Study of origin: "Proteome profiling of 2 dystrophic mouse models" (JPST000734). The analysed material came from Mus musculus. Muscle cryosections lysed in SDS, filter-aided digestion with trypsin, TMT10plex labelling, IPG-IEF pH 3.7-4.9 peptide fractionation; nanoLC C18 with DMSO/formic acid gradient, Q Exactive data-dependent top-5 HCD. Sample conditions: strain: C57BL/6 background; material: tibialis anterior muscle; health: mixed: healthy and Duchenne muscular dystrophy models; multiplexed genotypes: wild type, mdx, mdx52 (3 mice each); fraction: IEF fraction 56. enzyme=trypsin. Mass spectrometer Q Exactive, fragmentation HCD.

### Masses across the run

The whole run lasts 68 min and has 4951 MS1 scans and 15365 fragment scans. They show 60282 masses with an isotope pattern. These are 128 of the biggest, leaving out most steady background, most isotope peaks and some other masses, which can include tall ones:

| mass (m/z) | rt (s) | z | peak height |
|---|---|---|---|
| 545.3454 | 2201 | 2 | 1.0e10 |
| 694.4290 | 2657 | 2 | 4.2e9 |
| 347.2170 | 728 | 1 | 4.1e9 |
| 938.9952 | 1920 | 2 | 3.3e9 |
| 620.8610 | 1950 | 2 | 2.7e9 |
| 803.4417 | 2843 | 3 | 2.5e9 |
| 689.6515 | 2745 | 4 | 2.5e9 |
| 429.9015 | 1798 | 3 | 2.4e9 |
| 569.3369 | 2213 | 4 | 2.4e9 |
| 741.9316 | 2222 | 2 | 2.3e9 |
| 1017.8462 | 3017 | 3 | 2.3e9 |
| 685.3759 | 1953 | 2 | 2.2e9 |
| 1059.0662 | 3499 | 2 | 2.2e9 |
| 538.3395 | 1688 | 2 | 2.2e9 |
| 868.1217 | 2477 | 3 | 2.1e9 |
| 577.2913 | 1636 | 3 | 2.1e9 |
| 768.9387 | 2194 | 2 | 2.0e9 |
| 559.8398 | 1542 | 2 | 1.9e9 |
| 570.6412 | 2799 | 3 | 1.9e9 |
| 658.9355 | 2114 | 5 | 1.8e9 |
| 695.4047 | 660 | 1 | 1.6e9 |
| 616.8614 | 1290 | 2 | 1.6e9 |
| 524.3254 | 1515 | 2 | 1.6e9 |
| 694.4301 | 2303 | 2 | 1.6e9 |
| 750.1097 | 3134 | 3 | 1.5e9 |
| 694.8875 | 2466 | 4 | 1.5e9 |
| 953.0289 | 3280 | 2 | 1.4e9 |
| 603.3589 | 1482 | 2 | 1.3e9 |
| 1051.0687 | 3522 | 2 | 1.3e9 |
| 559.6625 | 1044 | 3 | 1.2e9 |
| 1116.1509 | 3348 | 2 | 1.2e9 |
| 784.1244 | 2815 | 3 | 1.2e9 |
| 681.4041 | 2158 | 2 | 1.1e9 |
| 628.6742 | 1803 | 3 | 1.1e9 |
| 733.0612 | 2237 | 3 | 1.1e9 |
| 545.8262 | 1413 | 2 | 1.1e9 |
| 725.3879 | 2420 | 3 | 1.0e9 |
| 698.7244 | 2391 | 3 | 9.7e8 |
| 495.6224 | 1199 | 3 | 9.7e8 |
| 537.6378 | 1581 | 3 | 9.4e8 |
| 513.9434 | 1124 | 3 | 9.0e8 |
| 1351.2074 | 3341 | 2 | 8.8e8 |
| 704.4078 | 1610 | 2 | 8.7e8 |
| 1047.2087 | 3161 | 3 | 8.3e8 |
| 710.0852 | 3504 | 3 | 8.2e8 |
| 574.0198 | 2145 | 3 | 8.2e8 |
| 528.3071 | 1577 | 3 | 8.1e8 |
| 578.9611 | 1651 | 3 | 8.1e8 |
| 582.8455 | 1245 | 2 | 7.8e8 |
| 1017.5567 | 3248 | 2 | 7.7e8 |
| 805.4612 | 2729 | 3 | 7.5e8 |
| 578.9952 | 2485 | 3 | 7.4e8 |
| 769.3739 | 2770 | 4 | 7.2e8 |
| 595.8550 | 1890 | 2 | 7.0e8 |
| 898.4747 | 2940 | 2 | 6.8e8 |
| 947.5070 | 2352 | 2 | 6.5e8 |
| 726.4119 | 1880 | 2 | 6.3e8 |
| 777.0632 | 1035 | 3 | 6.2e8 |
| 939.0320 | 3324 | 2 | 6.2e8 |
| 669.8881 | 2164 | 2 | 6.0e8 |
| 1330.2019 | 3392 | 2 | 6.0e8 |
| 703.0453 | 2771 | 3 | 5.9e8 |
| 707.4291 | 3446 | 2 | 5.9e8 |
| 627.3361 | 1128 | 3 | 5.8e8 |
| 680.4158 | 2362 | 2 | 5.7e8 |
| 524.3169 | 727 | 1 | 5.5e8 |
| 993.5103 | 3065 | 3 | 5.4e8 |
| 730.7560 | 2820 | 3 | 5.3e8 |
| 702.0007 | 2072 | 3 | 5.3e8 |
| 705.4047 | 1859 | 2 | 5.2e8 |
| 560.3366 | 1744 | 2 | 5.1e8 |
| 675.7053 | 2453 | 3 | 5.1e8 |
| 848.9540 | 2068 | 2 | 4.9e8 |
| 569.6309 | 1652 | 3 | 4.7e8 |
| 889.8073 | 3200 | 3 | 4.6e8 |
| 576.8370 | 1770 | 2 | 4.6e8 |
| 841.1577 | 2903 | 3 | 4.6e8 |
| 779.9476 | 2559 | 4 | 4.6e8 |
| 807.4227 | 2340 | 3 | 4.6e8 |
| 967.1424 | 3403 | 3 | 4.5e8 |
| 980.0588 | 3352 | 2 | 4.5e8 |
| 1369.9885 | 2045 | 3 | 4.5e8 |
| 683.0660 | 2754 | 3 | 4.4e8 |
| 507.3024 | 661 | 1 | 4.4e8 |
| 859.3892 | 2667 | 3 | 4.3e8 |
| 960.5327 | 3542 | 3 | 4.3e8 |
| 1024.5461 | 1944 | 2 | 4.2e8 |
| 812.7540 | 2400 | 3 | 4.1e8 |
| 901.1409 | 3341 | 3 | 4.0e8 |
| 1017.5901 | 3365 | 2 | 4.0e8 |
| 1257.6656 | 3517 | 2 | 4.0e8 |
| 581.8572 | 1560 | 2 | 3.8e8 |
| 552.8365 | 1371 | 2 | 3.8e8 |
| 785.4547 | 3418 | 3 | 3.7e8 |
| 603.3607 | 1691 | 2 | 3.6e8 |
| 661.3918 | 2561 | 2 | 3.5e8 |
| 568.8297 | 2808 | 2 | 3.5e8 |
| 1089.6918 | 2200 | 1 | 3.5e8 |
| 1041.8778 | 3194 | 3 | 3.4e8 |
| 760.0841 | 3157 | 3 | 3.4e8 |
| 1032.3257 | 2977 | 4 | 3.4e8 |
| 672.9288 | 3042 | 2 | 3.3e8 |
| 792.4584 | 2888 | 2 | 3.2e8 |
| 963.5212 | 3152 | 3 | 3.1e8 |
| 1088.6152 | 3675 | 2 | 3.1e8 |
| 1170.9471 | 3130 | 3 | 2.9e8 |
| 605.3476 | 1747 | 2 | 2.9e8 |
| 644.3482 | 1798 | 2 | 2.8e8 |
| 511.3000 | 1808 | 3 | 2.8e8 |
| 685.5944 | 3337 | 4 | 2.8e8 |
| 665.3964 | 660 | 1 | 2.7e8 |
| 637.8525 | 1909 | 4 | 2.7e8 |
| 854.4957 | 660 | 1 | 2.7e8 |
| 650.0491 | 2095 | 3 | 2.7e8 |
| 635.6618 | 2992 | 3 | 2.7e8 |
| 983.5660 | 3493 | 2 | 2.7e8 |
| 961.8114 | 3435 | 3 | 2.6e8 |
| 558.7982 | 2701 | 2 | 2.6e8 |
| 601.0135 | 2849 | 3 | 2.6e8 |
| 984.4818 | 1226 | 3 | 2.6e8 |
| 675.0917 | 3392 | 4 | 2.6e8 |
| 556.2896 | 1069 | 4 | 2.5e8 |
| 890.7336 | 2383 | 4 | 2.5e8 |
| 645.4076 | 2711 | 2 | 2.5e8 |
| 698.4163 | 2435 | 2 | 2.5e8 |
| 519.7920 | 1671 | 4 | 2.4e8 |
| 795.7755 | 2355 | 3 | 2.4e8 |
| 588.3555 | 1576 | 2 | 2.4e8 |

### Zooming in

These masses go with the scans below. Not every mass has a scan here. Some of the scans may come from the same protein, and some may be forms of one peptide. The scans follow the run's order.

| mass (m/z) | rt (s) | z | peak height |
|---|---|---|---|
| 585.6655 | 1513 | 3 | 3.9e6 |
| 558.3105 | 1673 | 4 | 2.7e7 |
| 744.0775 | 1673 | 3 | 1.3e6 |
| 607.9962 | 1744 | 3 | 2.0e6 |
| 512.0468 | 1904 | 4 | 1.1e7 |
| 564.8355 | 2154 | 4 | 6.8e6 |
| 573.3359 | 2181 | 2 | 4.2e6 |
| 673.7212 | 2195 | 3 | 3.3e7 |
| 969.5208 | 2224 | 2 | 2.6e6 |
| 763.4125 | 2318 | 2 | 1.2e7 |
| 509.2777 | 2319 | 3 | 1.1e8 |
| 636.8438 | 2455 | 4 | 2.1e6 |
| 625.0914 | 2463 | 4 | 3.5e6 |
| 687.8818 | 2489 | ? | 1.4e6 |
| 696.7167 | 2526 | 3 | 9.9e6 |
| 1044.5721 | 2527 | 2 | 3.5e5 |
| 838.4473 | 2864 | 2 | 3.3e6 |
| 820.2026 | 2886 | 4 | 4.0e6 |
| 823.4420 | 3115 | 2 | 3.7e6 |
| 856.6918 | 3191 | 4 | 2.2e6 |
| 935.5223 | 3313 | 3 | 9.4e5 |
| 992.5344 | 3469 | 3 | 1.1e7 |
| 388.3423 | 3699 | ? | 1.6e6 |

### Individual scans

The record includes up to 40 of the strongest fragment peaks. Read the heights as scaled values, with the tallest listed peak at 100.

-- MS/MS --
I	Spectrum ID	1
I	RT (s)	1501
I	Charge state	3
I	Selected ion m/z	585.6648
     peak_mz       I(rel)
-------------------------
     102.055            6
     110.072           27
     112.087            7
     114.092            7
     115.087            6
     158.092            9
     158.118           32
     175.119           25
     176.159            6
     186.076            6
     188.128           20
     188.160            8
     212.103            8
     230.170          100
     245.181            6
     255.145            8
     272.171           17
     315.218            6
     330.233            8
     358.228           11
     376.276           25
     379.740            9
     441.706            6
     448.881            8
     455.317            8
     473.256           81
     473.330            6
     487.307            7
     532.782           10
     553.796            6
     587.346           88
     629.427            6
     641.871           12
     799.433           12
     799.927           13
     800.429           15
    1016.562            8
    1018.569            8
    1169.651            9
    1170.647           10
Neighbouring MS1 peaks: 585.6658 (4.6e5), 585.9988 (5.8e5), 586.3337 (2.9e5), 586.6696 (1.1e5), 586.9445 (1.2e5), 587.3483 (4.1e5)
Possible identities:
#1 (+229.16)-QDLPNAEEK(+229.16)PR (prob. 99%)
Peaks accounted for: 102.055: imm E; 112.087: imm R-NH3; 158.092: y1-NH3; 175.119: y1; 230.170: whole tag; 255.145: y2-NH3; 272.171: y2; 315.218: y3^2+; 330.233: a1; 358.228: b1; 379.740: y4^2+; 473.256: b2; 629.427: y3; 641.871: y9^2+; 1169.651: y8; 1170.647: y8 iso1

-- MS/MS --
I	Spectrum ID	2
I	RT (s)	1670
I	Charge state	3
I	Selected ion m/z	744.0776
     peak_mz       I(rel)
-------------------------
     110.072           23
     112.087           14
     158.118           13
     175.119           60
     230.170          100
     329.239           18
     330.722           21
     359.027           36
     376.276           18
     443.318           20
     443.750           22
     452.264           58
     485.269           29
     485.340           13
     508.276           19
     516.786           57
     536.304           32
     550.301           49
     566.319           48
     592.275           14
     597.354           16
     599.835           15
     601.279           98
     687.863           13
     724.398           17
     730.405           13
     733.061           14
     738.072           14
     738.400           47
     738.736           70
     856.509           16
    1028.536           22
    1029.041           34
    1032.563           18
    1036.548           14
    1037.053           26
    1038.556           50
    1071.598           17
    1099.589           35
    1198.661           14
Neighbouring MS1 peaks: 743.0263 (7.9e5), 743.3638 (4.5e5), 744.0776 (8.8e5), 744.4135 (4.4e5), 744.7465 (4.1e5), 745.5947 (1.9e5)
Possible identities:
#1 (+229.16)-VRELENEVENEQK(+229.16)R (prob. 99%)
Peaks accounted for: 112.087: imm R-NH3; 175.119: y1; 230.170: whole tag; 329.239: b1; 330.722: y3^2+; 443.750: y5-NH3^2+; 452.264: y5^2+; 485.340: b2; 508.276: y6-NH3^2+; 516.786: y6^2+; 550.301: b7^2+; 566.319: y7^2+; 597.354: b3-NH3; 599.835: b8^2+; 687.863: y9^2+; 738.072: parent-H2O^3+; 738.400: parent-NH3^3+; 738.736: parent-NH3^3+ iso1; 856.509: b5; 1032.563: y6; 1071.598: a7; 1099.589: b7; 1198.661: b8

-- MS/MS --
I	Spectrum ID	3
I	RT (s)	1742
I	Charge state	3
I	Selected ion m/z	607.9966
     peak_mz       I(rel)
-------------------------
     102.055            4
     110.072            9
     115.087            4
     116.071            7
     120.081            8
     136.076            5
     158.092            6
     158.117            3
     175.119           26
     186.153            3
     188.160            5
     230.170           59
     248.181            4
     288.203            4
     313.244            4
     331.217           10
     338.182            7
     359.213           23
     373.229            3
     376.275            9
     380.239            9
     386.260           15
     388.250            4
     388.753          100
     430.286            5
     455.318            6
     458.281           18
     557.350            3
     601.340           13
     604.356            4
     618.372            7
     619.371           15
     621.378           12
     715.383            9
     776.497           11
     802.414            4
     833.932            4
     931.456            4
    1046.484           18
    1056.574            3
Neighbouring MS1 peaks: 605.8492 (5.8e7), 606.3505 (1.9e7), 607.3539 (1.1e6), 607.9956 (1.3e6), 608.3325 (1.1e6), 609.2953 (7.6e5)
Possible identities:
#1 (+229.16)-EVE(+14.02)NSEDPK(+229.16)FR (prob. 90%)
Peaks accounted for: 102.055: imm E; 120.081: imm F; 158.092: y1-NH3; 175.119: y1; 230.170: whole tag; 331.217: a1; 359.213: b1; 380.239: y4-NH3^2+; 388.753: y4^2+; 430.286: a2; 455.318: internal-PK(+229.16); 458.281: b2; 601.340: b3; 715.383: b4; 776.497: y4; 802.414: b5; 931.456: b6; 1046.484: b7

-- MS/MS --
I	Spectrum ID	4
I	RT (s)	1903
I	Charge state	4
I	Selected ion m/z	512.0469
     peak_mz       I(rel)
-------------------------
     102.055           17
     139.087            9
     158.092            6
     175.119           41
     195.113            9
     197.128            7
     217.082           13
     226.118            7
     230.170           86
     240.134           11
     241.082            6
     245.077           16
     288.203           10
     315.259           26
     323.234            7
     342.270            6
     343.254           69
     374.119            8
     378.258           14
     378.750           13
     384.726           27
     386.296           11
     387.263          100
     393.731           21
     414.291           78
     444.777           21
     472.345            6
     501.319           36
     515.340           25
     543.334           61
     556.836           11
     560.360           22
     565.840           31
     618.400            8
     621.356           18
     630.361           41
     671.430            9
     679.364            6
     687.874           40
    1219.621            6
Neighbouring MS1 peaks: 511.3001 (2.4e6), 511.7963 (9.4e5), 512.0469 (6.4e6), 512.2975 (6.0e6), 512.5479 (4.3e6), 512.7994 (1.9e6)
Possible identities:
#1 IAEK(+229.16)DEEIDQLK(+229.16)R (prob. 98%)
Peaks accounted for: 102.055: imm E; 158.092: y1-NH3; 175.119: y1; 217.082: internal-DE-CO; 230.170: whole tag; 245.077: internal-DE; 323.234: y3^2+; 374.119: internal-DEE; 378.750: y4-NH3^2+; 384.726: b5-H2O^2+; 387.263: y4^2+; 393.731: b5^2+; 444.777: y5^2+; 501.319: y6^2+; 556.836: y7-H2O^2+; 565.840: y7^2+; 621.356: y8-H2O^2+; 630.361: y8^2+; 671.430: b4; 679.364: y9-NH3^2+; 687.874: y9^2+

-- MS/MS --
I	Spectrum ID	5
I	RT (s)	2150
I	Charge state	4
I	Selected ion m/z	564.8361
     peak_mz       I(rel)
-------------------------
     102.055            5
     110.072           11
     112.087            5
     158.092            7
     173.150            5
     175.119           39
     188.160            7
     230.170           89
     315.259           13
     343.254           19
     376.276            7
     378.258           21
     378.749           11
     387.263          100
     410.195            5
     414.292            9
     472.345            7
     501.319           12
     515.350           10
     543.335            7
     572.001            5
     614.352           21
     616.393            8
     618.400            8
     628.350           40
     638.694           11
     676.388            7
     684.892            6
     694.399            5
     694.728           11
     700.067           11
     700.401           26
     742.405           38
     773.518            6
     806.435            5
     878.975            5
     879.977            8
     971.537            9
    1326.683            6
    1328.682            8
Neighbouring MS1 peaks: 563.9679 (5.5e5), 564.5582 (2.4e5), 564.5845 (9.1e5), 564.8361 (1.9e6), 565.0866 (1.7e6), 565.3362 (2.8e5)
Compared with scan 4, the neutral mass is about 211.16 Da heavier. Shared peaks include that scan's y1, y4^2+ and y6^2+.
Possible identities:
#1 (+229.16)-IAEK(+229.16)D(-18.01)EEIDQLK(+229.16)R (prob. 65%)
#2 (+229.16)-IAEK(+229.16)DE(-18.01)EIDQLK(+229.16)R (prob. 10%)
#3 (+229.16)-IAEK(+229.16)DEE(-18.01)IDQLK(+229.16)R (prob. 10%)
Peaks accounted for (best match): 102.055: imm E; 112.087: imm R-NH3; 158.092: y1-NH3; 175.119: y1; 230.170: whole tag; 315.259: a1; 343.254: b1; 378.749: y4-NH3^2+; 387.263: y4^2+; 414.292: b2; 501.319: y6^2+; 515.350: y2-NH3; 543.335: b3; 572.001: y10^3+; 628.350: b7^2+; 638.694: y12^3+; 684.892: b8^2+; 742.405: b9^2+; 773.518: y4; 806.435: b10^2+

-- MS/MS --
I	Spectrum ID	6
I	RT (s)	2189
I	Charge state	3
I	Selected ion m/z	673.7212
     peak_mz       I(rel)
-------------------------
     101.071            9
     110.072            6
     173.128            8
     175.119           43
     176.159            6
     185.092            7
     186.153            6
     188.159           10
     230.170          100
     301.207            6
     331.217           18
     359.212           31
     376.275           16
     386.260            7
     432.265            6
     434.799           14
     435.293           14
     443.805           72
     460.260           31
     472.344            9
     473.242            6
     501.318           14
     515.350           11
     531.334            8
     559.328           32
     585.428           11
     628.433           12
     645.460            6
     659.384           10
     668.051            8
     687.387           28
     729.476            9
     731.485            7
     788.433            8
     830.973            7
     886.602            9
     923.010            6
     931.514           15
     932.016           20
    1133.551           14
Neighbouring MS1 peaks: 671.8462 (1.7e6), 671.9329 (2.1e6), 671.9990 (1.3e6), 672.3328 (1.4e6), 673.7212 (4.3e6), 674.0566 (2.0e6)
Possible identities:
#1 (+229.16)-ETVQTTEDQILK(+229.16)R (prob. 99%)
Peaks accounted for: 101.071: imm Q; 175.119: y1; 230.170: whole tag; 331.217: a1; 359.212: b1; 432.265: a2; 435.293: y5-NH3^2+; 443.805: y5^2+; 460.260: b2; 501.318: y6^2+; 515.350: y2-NH3; 531.334: a3; 559.328: b3; 628.433: y3-NH3; 645.460: y3; 668.051: parent-NH3^3+; 687.387: b4; 788.433: b5; 830.973: y12^2+; 886.602: y5; 1133.551: b8

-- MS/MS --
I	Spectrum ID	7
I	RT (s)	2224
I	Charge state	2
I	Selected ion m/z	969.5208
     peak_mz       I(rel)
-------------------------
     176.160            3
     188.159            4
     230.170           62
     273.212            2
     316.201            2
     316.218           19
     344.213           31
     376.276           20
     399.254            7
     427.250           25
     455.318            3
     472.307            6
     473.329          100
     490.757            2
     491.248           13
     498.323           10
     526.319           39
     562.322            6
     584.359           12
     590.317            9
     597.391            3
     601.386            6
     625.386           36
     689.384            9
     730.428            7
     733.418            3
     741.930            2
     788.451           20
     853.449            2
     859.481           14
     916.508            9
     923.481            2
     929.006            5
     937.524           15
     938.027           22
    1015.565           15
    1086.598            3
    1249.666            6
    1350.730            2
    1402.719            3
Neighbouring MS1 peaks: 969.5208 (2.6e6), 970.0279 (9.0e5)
Possible identities:
#1 (+229.16)-NM(+15.99)VVYAGVEEQPK(+229.16) (prob. 99%)
Peaks accounted for: 230.170: whole tag; 316.218: a1; 344.213: b1; 376.276: y1; 427.250: b2-CH4SO; 455.318: y2-H2O; 473.329: y2; 491.248: b2; 526.319: b3-CH4SO; 562.322: a3; 584.359: y3-NH3; 590.317: b3; 601.386: y3; 625.386: b4-CH4SO; 689.384: b4; 730.428: y4; 788.451: b5-CH4SO; 916.508: b7-CH4SO; 923.481: b6; 937.524: parent-CH4SO^2+; 938.027: parent-CH4SO^2+ iso1; 1015.565: y7; 1086.598: y8; 1249.666: y9

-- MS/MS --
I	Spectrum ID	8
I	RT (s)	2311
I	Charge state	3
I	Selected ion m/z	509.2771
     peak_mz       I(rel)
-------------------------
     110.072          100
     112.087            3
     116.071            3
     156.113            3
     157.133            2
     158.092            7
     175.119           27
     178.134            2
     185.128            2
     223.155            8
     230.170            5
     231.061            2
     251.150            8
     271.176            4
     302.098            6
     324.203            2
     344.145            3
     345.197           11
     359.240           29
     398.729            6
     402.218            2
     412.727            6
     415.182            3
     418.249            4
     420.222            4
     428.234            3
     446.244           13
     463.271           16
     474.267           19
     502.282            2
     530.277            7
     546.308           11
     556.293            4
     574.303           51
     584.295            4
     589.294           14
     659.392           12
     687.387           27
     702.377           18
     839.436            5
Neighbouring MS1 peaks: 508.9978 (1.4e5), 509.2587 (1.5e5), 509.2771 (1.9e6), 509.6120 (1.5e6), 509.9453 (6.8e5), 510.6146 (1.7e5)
Possible identities:
#1 (+229.16)-DTQLHLDDALR (prob. 99%)
Peaks accounted for: 110.072: imm H; 112.087: imm R-NH3; 157.133: internal-AL-CO; 158.092: y1-NH3; 175.119: y1; 185.128: internal-AL; 223.155: internal-LH-CO; 230.170: whole tag; 231.061: internal-DD; 251.150: internal-LH; 271.176: y2-NH3; 302.098: internal-DDA; 344.145: internal-LDD; 345.197: b1; 359.240: y3; 412.727: b5^2+; 415.182: internal-LDDA; 418.249: a2; 420.222: y7^2+; 428.234: b2-H2O; 446.244: b2; 474.267: y4; 546.308: a3; 556.293: b3-H2O; 574.303: b3; 584.295: b8^2+; 589.294: y5; 659.392: a4; 687.387: b4; 702.377: y6; 839.436: y7

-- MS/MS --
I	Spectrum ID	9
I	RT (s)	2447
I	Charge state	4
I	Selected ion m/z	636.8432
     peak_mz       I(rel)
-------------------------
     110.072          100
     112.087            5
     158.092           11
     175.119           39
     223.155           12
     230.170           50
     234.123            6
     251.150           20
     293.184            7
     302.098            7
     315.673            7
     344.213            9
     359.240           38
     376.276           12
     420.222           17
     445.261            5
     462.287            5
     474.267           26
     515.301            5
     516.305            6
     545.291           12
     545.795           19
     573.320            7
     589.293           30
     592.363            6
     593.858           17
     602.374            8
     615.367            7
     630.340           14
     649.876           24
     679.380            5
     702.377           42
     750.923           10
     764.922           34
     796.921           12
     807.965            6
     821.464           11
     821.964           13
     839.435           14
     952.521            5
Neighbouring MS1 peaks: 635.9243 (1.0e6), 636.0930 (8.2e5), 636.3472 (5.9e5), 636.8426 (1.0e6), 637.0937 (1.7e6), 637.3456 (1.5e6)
Compared with scan 8, the neutral mass is about 1018.53 Da heavier. Shared peaks include scan 8's y1, y3, y4, y5, y6, y7 and y7^2+.
Possible identities:
#1 (+229.16)-NTQGM(+15.99)LK(+229.16)DTQ(+0.98)LHLDDALR (prob. 90%)
Peaks accounted for: 110.072: imm H; 112.087: imm R-NH3; 158.092: y1-NH3; 175.119: y1; 223.155: internal-LH-CO; 230.170: whole tag; 251.150: internal-LH; 302.098: internal-DDA; 344.213: b1; 359.240: y3; 420.222: y7^2+; 445.261: b2; 474.267: y4; 573.320: b3; 589.293: y5; 630.340: b4; 702.377: y6; 796.921: b10^2+; 839.435: y7; 952.521: y8

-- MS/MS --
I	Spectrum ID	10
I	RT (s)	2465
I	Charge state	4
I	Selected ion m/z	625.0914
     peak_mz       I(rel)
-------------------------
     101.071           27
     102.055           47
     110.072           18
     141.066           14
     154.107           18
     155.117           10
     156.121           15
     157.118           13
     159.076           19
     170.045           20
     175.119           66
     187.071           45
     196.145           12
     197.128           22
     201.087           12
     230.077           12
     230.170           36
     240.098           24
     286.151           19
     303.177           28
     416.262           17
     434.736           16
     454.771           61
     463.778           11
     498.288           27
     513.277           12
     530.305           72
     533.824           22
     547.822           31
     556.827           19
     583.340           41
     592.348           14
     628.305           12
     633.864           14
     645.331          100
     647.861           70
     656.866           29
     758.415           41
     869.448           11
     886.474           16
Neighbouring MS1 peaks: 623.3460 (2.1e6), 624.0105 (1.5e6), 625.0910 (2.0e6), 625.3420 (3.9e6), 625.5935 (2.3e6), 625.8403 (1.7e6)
Possible identities:
#1 (+229.16)-K(+229.16)H(+15.99)ADSVAELGEQIDNLQR (prob. 70%)
Peaks accounted for: 101.071: imm Q; 102.055: imm E; 110.072: imm H; 159.076: internal-AD-CO; 175.119: y1; 187.071: internal-AD; 201.087: internal-AE; 230.077: internal-DN; 230.170: whole tag; 286.151: y2-NH3; 303.177: y2; 416.262: y3; 434.736: y7-H2O^2+; 454.771: b4-H2O^2+; 463.778: b4^2+; 498.288: b5-H2O^2+; 513.277: y4-NH3; 530.305: y4; 547.822: b6-H2O^2+; 556.827: b6^2+; 583.340: b7-H2O^2+; 592.348: b7^2+; 628.305: y5-NH3; 645.331: y5; 647.861: b8-H2O^2+; 656.866: b8^2+; 758.415: y6; 869.448: y7-NH3; 886.474: y7

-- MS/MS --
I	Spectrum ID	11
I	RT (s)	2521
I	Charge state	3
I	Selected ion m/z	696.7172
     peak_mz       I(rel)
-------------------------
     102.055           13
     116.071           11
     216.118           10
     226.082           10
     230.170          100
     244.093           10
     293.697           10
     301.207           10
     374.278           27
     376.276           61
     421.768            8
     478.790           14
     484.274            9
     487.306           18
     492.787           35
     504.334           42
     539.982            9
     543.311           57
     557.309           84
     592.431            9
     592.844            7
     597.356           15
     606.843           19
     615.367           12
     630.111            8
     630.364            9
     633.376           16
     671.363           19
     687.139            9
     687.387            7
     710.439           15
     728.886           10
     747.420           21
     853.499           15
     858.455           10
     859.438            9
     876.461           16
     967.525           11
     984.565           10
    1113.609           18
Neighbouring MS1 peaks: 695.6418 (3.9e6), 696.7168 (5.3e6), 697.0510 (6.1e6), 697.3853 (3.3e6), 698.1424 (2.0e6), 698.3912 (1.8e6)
Possible identities:
#1 (+229.16)-VRELE(+14.02)NEVENEQK(+229.16) (prob. 85%)
Peaks accounted for: 102.055: imm E; 226.082: internal-NE-H2O; 230.170: whole tag; 244.093: internal-NE; 376.276: y1; 484.274: b6-NH3^2+; 487.306: y2-NH3; 492.787: b6^2+; 504.334: y2; 557.309: b7^2+; 597.356: b3-NH3; 606.843: b8^2+; 615.367: y3-H2O; 633.376: y3; 671.363: b9^2+; 710.439: b4-NH3; 747.420: y4; 853.499: b5-NH3; 858.455: y5-H2O; 859.438: y5-NH3; 876.461: y5; 984.565: b6; 1113.609: b7

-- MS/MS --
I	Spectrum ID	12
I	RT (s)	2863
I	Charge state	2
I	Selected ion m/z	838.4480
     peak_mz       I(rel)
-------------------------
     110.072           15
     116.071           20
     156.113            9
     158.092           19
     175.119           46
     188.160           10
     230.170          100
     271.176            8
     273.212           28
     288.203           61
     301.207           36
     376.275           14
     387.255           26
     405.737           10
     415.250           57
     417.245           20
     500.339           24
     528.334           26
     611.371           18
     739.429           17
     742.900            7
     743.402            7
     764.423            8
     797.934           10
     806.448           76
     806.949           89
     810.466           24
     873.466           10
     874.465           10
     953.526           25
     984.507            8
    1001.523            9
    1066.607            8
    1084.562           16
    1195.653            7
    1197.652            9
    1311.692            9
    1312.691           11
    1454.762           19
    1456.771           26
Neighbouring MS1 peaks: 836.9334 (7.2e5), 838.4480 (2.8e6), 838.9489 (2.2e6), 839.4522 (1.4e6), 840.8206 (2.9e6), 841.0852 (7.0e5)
Possible identities:
#1 (+229.16)-ANLM(+15.99)QAE(+14.02)IEELR (prob. 45%)
#2 (+229.16)-ANLM(+15.99)QAEIE(+14.02)ELR (prob. 45%)
Peaks accounted for (best match): 158.092: y1-NH3; 175.119: y1; 230.170: whole tag; 271.176: y2-NH3; 273.212: a1; 288.203: y2; 301.207: b1; 387.255: a2; 415.250: b2; 417.245: y3; 500.339: a3; 528.334: b3; 611.371: b4-CH4SO; 739.429: b5-CH4SO; 806.448: parent-CH4SO^2+; 806.949: parent-CH4SO^2+ iso1; 810.466: b6-CH4SO; 873.466: y7; 874.465: b6; 953.526: b7-CH4SO; 984.507: y8-NH3; 1001.523: y8; 1066.607: b8-CH4SO; 1084.562: y9-CH4SO; 1195.653: b9-CH4SO; 1197.652: y10-CH4SO; 1311.692: y11-CH4SO; 1312.691: y11-CH4SO iso1

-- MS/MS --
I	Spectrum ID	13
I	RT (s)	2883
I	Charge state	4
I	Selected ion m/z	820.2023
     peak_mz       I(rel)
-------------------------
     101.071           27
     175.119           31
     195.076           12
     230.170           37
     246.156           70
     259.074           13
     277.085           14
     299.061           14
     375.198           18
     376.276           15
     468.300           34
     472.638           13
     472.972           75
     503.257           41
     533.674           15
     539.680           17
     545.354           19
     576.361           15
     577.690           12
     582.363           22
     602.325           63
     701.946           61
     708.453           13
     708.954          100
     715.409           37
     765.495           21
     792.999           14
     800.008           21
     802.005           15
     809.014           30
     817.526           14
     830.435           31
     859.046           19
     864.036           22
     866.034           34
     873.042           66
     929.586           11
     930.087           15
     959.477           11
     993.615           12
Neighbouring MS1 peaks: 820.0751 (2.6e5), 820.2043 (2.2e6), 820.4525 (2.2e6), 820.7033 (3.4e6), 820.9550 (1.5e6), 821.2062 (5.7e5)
Possible identities: unidentified

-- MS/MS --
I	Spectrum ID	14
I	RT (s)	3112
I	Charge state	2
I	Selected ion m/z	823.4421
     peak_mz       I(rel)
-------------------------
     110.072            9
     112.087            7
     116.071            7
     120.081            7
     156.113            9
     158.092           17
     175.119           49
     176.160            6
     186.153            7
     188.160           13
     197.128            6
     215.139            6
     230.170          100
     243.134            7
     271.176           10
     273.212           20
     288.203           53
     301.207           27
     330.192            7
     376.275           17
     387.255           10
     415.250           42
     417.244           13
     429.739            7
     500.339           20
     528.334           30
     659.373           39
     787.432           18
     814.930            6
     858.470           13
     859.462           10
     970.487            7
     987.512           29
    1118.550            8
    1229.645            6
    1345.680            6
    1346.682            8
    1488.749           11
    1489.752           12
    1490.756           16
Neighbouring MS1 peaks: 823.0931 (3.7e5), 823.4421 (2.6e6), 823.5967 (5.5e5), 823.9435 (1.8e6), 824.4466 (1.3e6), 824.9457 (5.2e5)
Possible identities:
#1 (+229.16)-ANLMQAEIEELR (prob. 99%)
Peaks accounted for: 112.087: imm R-NH3; 158.092: y1-NH3; 175.119: y1; 215.139: internal-EI-CO; 230.170: whole tag; 243.134: internal-EI; 271.176: y2-NH3; 273.212: a1; 288.203: y2; 301.207: b1; 387.255: a2; 415.250: b2; 417.244: y3; 500.339: a3; 528.334: b3; 659.373: b4; 787.432: b5; 814.930: parent-NH3^2+; 858.470: b6; 970.487: b7-NH3; 987.512: b7; 1118.550: y9; 1229.645: b9; 1345.680: y11; 1346.682: y11 iso1

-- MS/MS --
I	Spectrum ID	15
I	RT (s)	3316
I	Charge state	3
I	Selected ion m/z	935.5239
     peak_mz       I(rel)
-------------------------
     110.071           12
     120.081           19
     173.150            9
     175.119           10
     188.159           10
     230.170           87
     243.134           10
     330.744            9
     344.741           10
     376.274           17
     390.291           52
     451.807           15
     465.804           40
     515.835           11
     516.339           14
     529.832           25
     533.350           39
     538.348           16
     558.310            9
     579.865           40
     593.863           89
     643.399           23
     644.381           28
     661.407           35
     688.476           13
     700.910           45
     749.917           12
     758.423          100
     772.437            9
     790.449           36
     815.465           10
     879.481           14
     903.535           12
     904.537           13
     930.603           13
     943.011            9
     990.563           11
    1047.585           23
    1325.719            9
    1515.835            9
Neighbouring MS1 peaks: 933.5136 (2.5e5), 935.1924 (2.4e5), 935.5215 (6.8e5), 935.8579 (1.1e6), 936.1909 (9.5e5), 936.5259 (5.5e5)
Possible identities: unassigned

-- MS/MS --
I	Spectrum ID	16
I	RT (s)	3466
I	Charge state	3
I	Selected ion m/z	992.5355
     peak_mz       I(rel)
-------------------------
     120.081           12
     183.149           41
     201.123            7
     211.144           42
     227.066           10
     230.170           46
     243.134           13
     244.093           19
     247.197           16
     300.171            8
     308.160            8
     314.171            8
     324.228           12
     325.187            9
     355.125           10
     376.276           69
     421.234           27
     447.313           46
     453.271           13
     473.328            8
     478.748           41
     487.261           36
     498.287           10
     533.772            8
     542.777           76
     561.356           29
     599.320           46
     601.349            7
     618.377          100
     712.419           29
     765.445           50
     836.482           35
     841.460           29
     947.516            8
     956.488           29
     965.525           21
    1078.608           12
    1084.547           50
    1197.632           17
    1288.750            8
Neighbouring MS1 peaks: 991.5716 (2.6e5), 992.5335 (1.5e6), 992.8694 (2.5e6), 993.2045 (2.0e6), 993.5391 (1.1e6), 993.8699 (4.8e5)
Possible identities:
#1 (+229.16)-M(+15.99)QGTLEDQIIQANPLLEAFGNAK(+229.16) (prob. 90%)
Peaks accounted for: 120.081: imm F; 183.149: internal-PL-CO; 211.144: internal-PL; 230.170: whole tag; 243.134: internal-LE; 244.093: internal-DQ; 314.171: internal-LEA; 324.228: internal-PLL; 325.187: internal-NPL; 376.276: y1; 447.313: y2; 453.271: internal-PLLE; 498.287: b3-CH4SO; 561.356: y3; 601.349: y4-NH3; 618.377: y4; 712.419: b5-CH4SO; 765.445: y5; 836.482: y6; 841.460: b6-CH4SO; 947.516: y7-H2O; 956.488: b7-CH4SO; 965.525: y7; 1078.608: y8; 1084.547: b8-CH4SO; 1197.632: b9-CH4SO; 1288.750: y10

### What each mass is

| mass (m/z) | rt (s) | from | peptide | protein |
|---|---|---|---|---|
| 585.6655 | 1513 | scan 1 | (+229.16)-QDLPNAEEK(+229.16)PR | Hsph1 |
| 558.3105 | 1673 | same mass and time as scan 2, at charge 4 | (+229.16)-VRELENEVENEQK(+229.16)R | Myh4 |
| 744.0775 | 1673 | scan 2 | (+229.16)-VRELENEVENEQK(+229.16)R | Myh4 |
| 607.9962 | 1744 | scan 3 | (+229.16)-EVE(+14.02)NSEDPK(+229.16)FR | Vcl |
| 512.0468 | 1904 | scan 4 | IAEK(+229.16)DEEIDQLK(+229.16)R | Myh4 (or a close relative) |
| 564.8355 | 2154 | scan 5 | (+229.16)-IAEK(+229.16)D(-18.01)EEIDQLK(+229.16)R (site uncertain) | Myh4 (or a close relative) |
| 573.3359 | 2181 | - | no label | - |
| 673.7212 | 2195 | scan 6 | (+229.16)-ETVQTTEDQILK(+229.16)R | Vcl |
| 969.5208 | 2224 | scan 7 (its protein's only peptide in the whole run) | (+229.16)-NM(+15.99)VVYAGVEEQPK(+229.16) | Psme4 (rests on one peptide) |
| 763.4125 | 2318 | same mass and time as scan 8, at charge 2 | (+229.16)-DTQLHLDDALR | Myh4 (or a close relative) |
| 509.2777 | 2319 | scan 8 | (+229.16)-DTQLHLDDALR | Myh4 (or a close relative) |
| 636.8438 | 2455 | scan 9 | (+229.16)-NTQGM(+15.99)LK(+229.16)DTQ(+0.98)LHLDDALR | Myh4 |
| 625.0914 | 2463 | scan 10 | (+229.16)-K(+229.16)H(+15.99)ADSVAELGEQIDNLQR (uncertain) | Myh4 (or a close relative), if the peptide is right |
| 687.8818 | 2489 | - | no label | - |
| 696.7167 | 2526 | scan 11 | (+229.16)-VRELE(+14.02)NEVENEQK(+229.16) | Myh4 |
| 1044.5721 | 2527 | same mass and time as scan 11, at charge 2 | (+229.16)-VRELE(+14.02)NEVENEQK(+229.16) | Myh4 |
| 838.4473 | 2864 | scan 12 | (+229.16)-ANLM(+15.99)QAE(+14.02)IEELR (site uncertain) | Myh4 |
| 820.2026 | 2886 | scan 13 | no label | - |
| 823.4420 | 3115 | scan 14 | (+229.16)-ANLMQAEIEELR | Myh4 |
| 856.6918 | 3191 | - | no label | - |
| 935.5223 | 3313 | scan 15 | no label | - |
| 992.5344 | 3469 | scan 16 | (+229.16)-M(+15.99)QGTLEDQIIQANPLLEAFGNAK(+229.16) | a variant or close relative of Myh4 |
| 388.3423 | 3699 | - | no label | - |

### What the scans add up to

- Scans 2, 4, 5, 8, 9, 11, 12, 14 and 16: 7 peptides of Myosin-4 (Myh4, Q5SX39) or of its close relatives. Scan 10 may belong here too.
- Scans 3 and 6: 2 peptides of Vinculin (Vcl, Q64727). These scans cover residues 60-72 and 770-780 of its 1066 residues.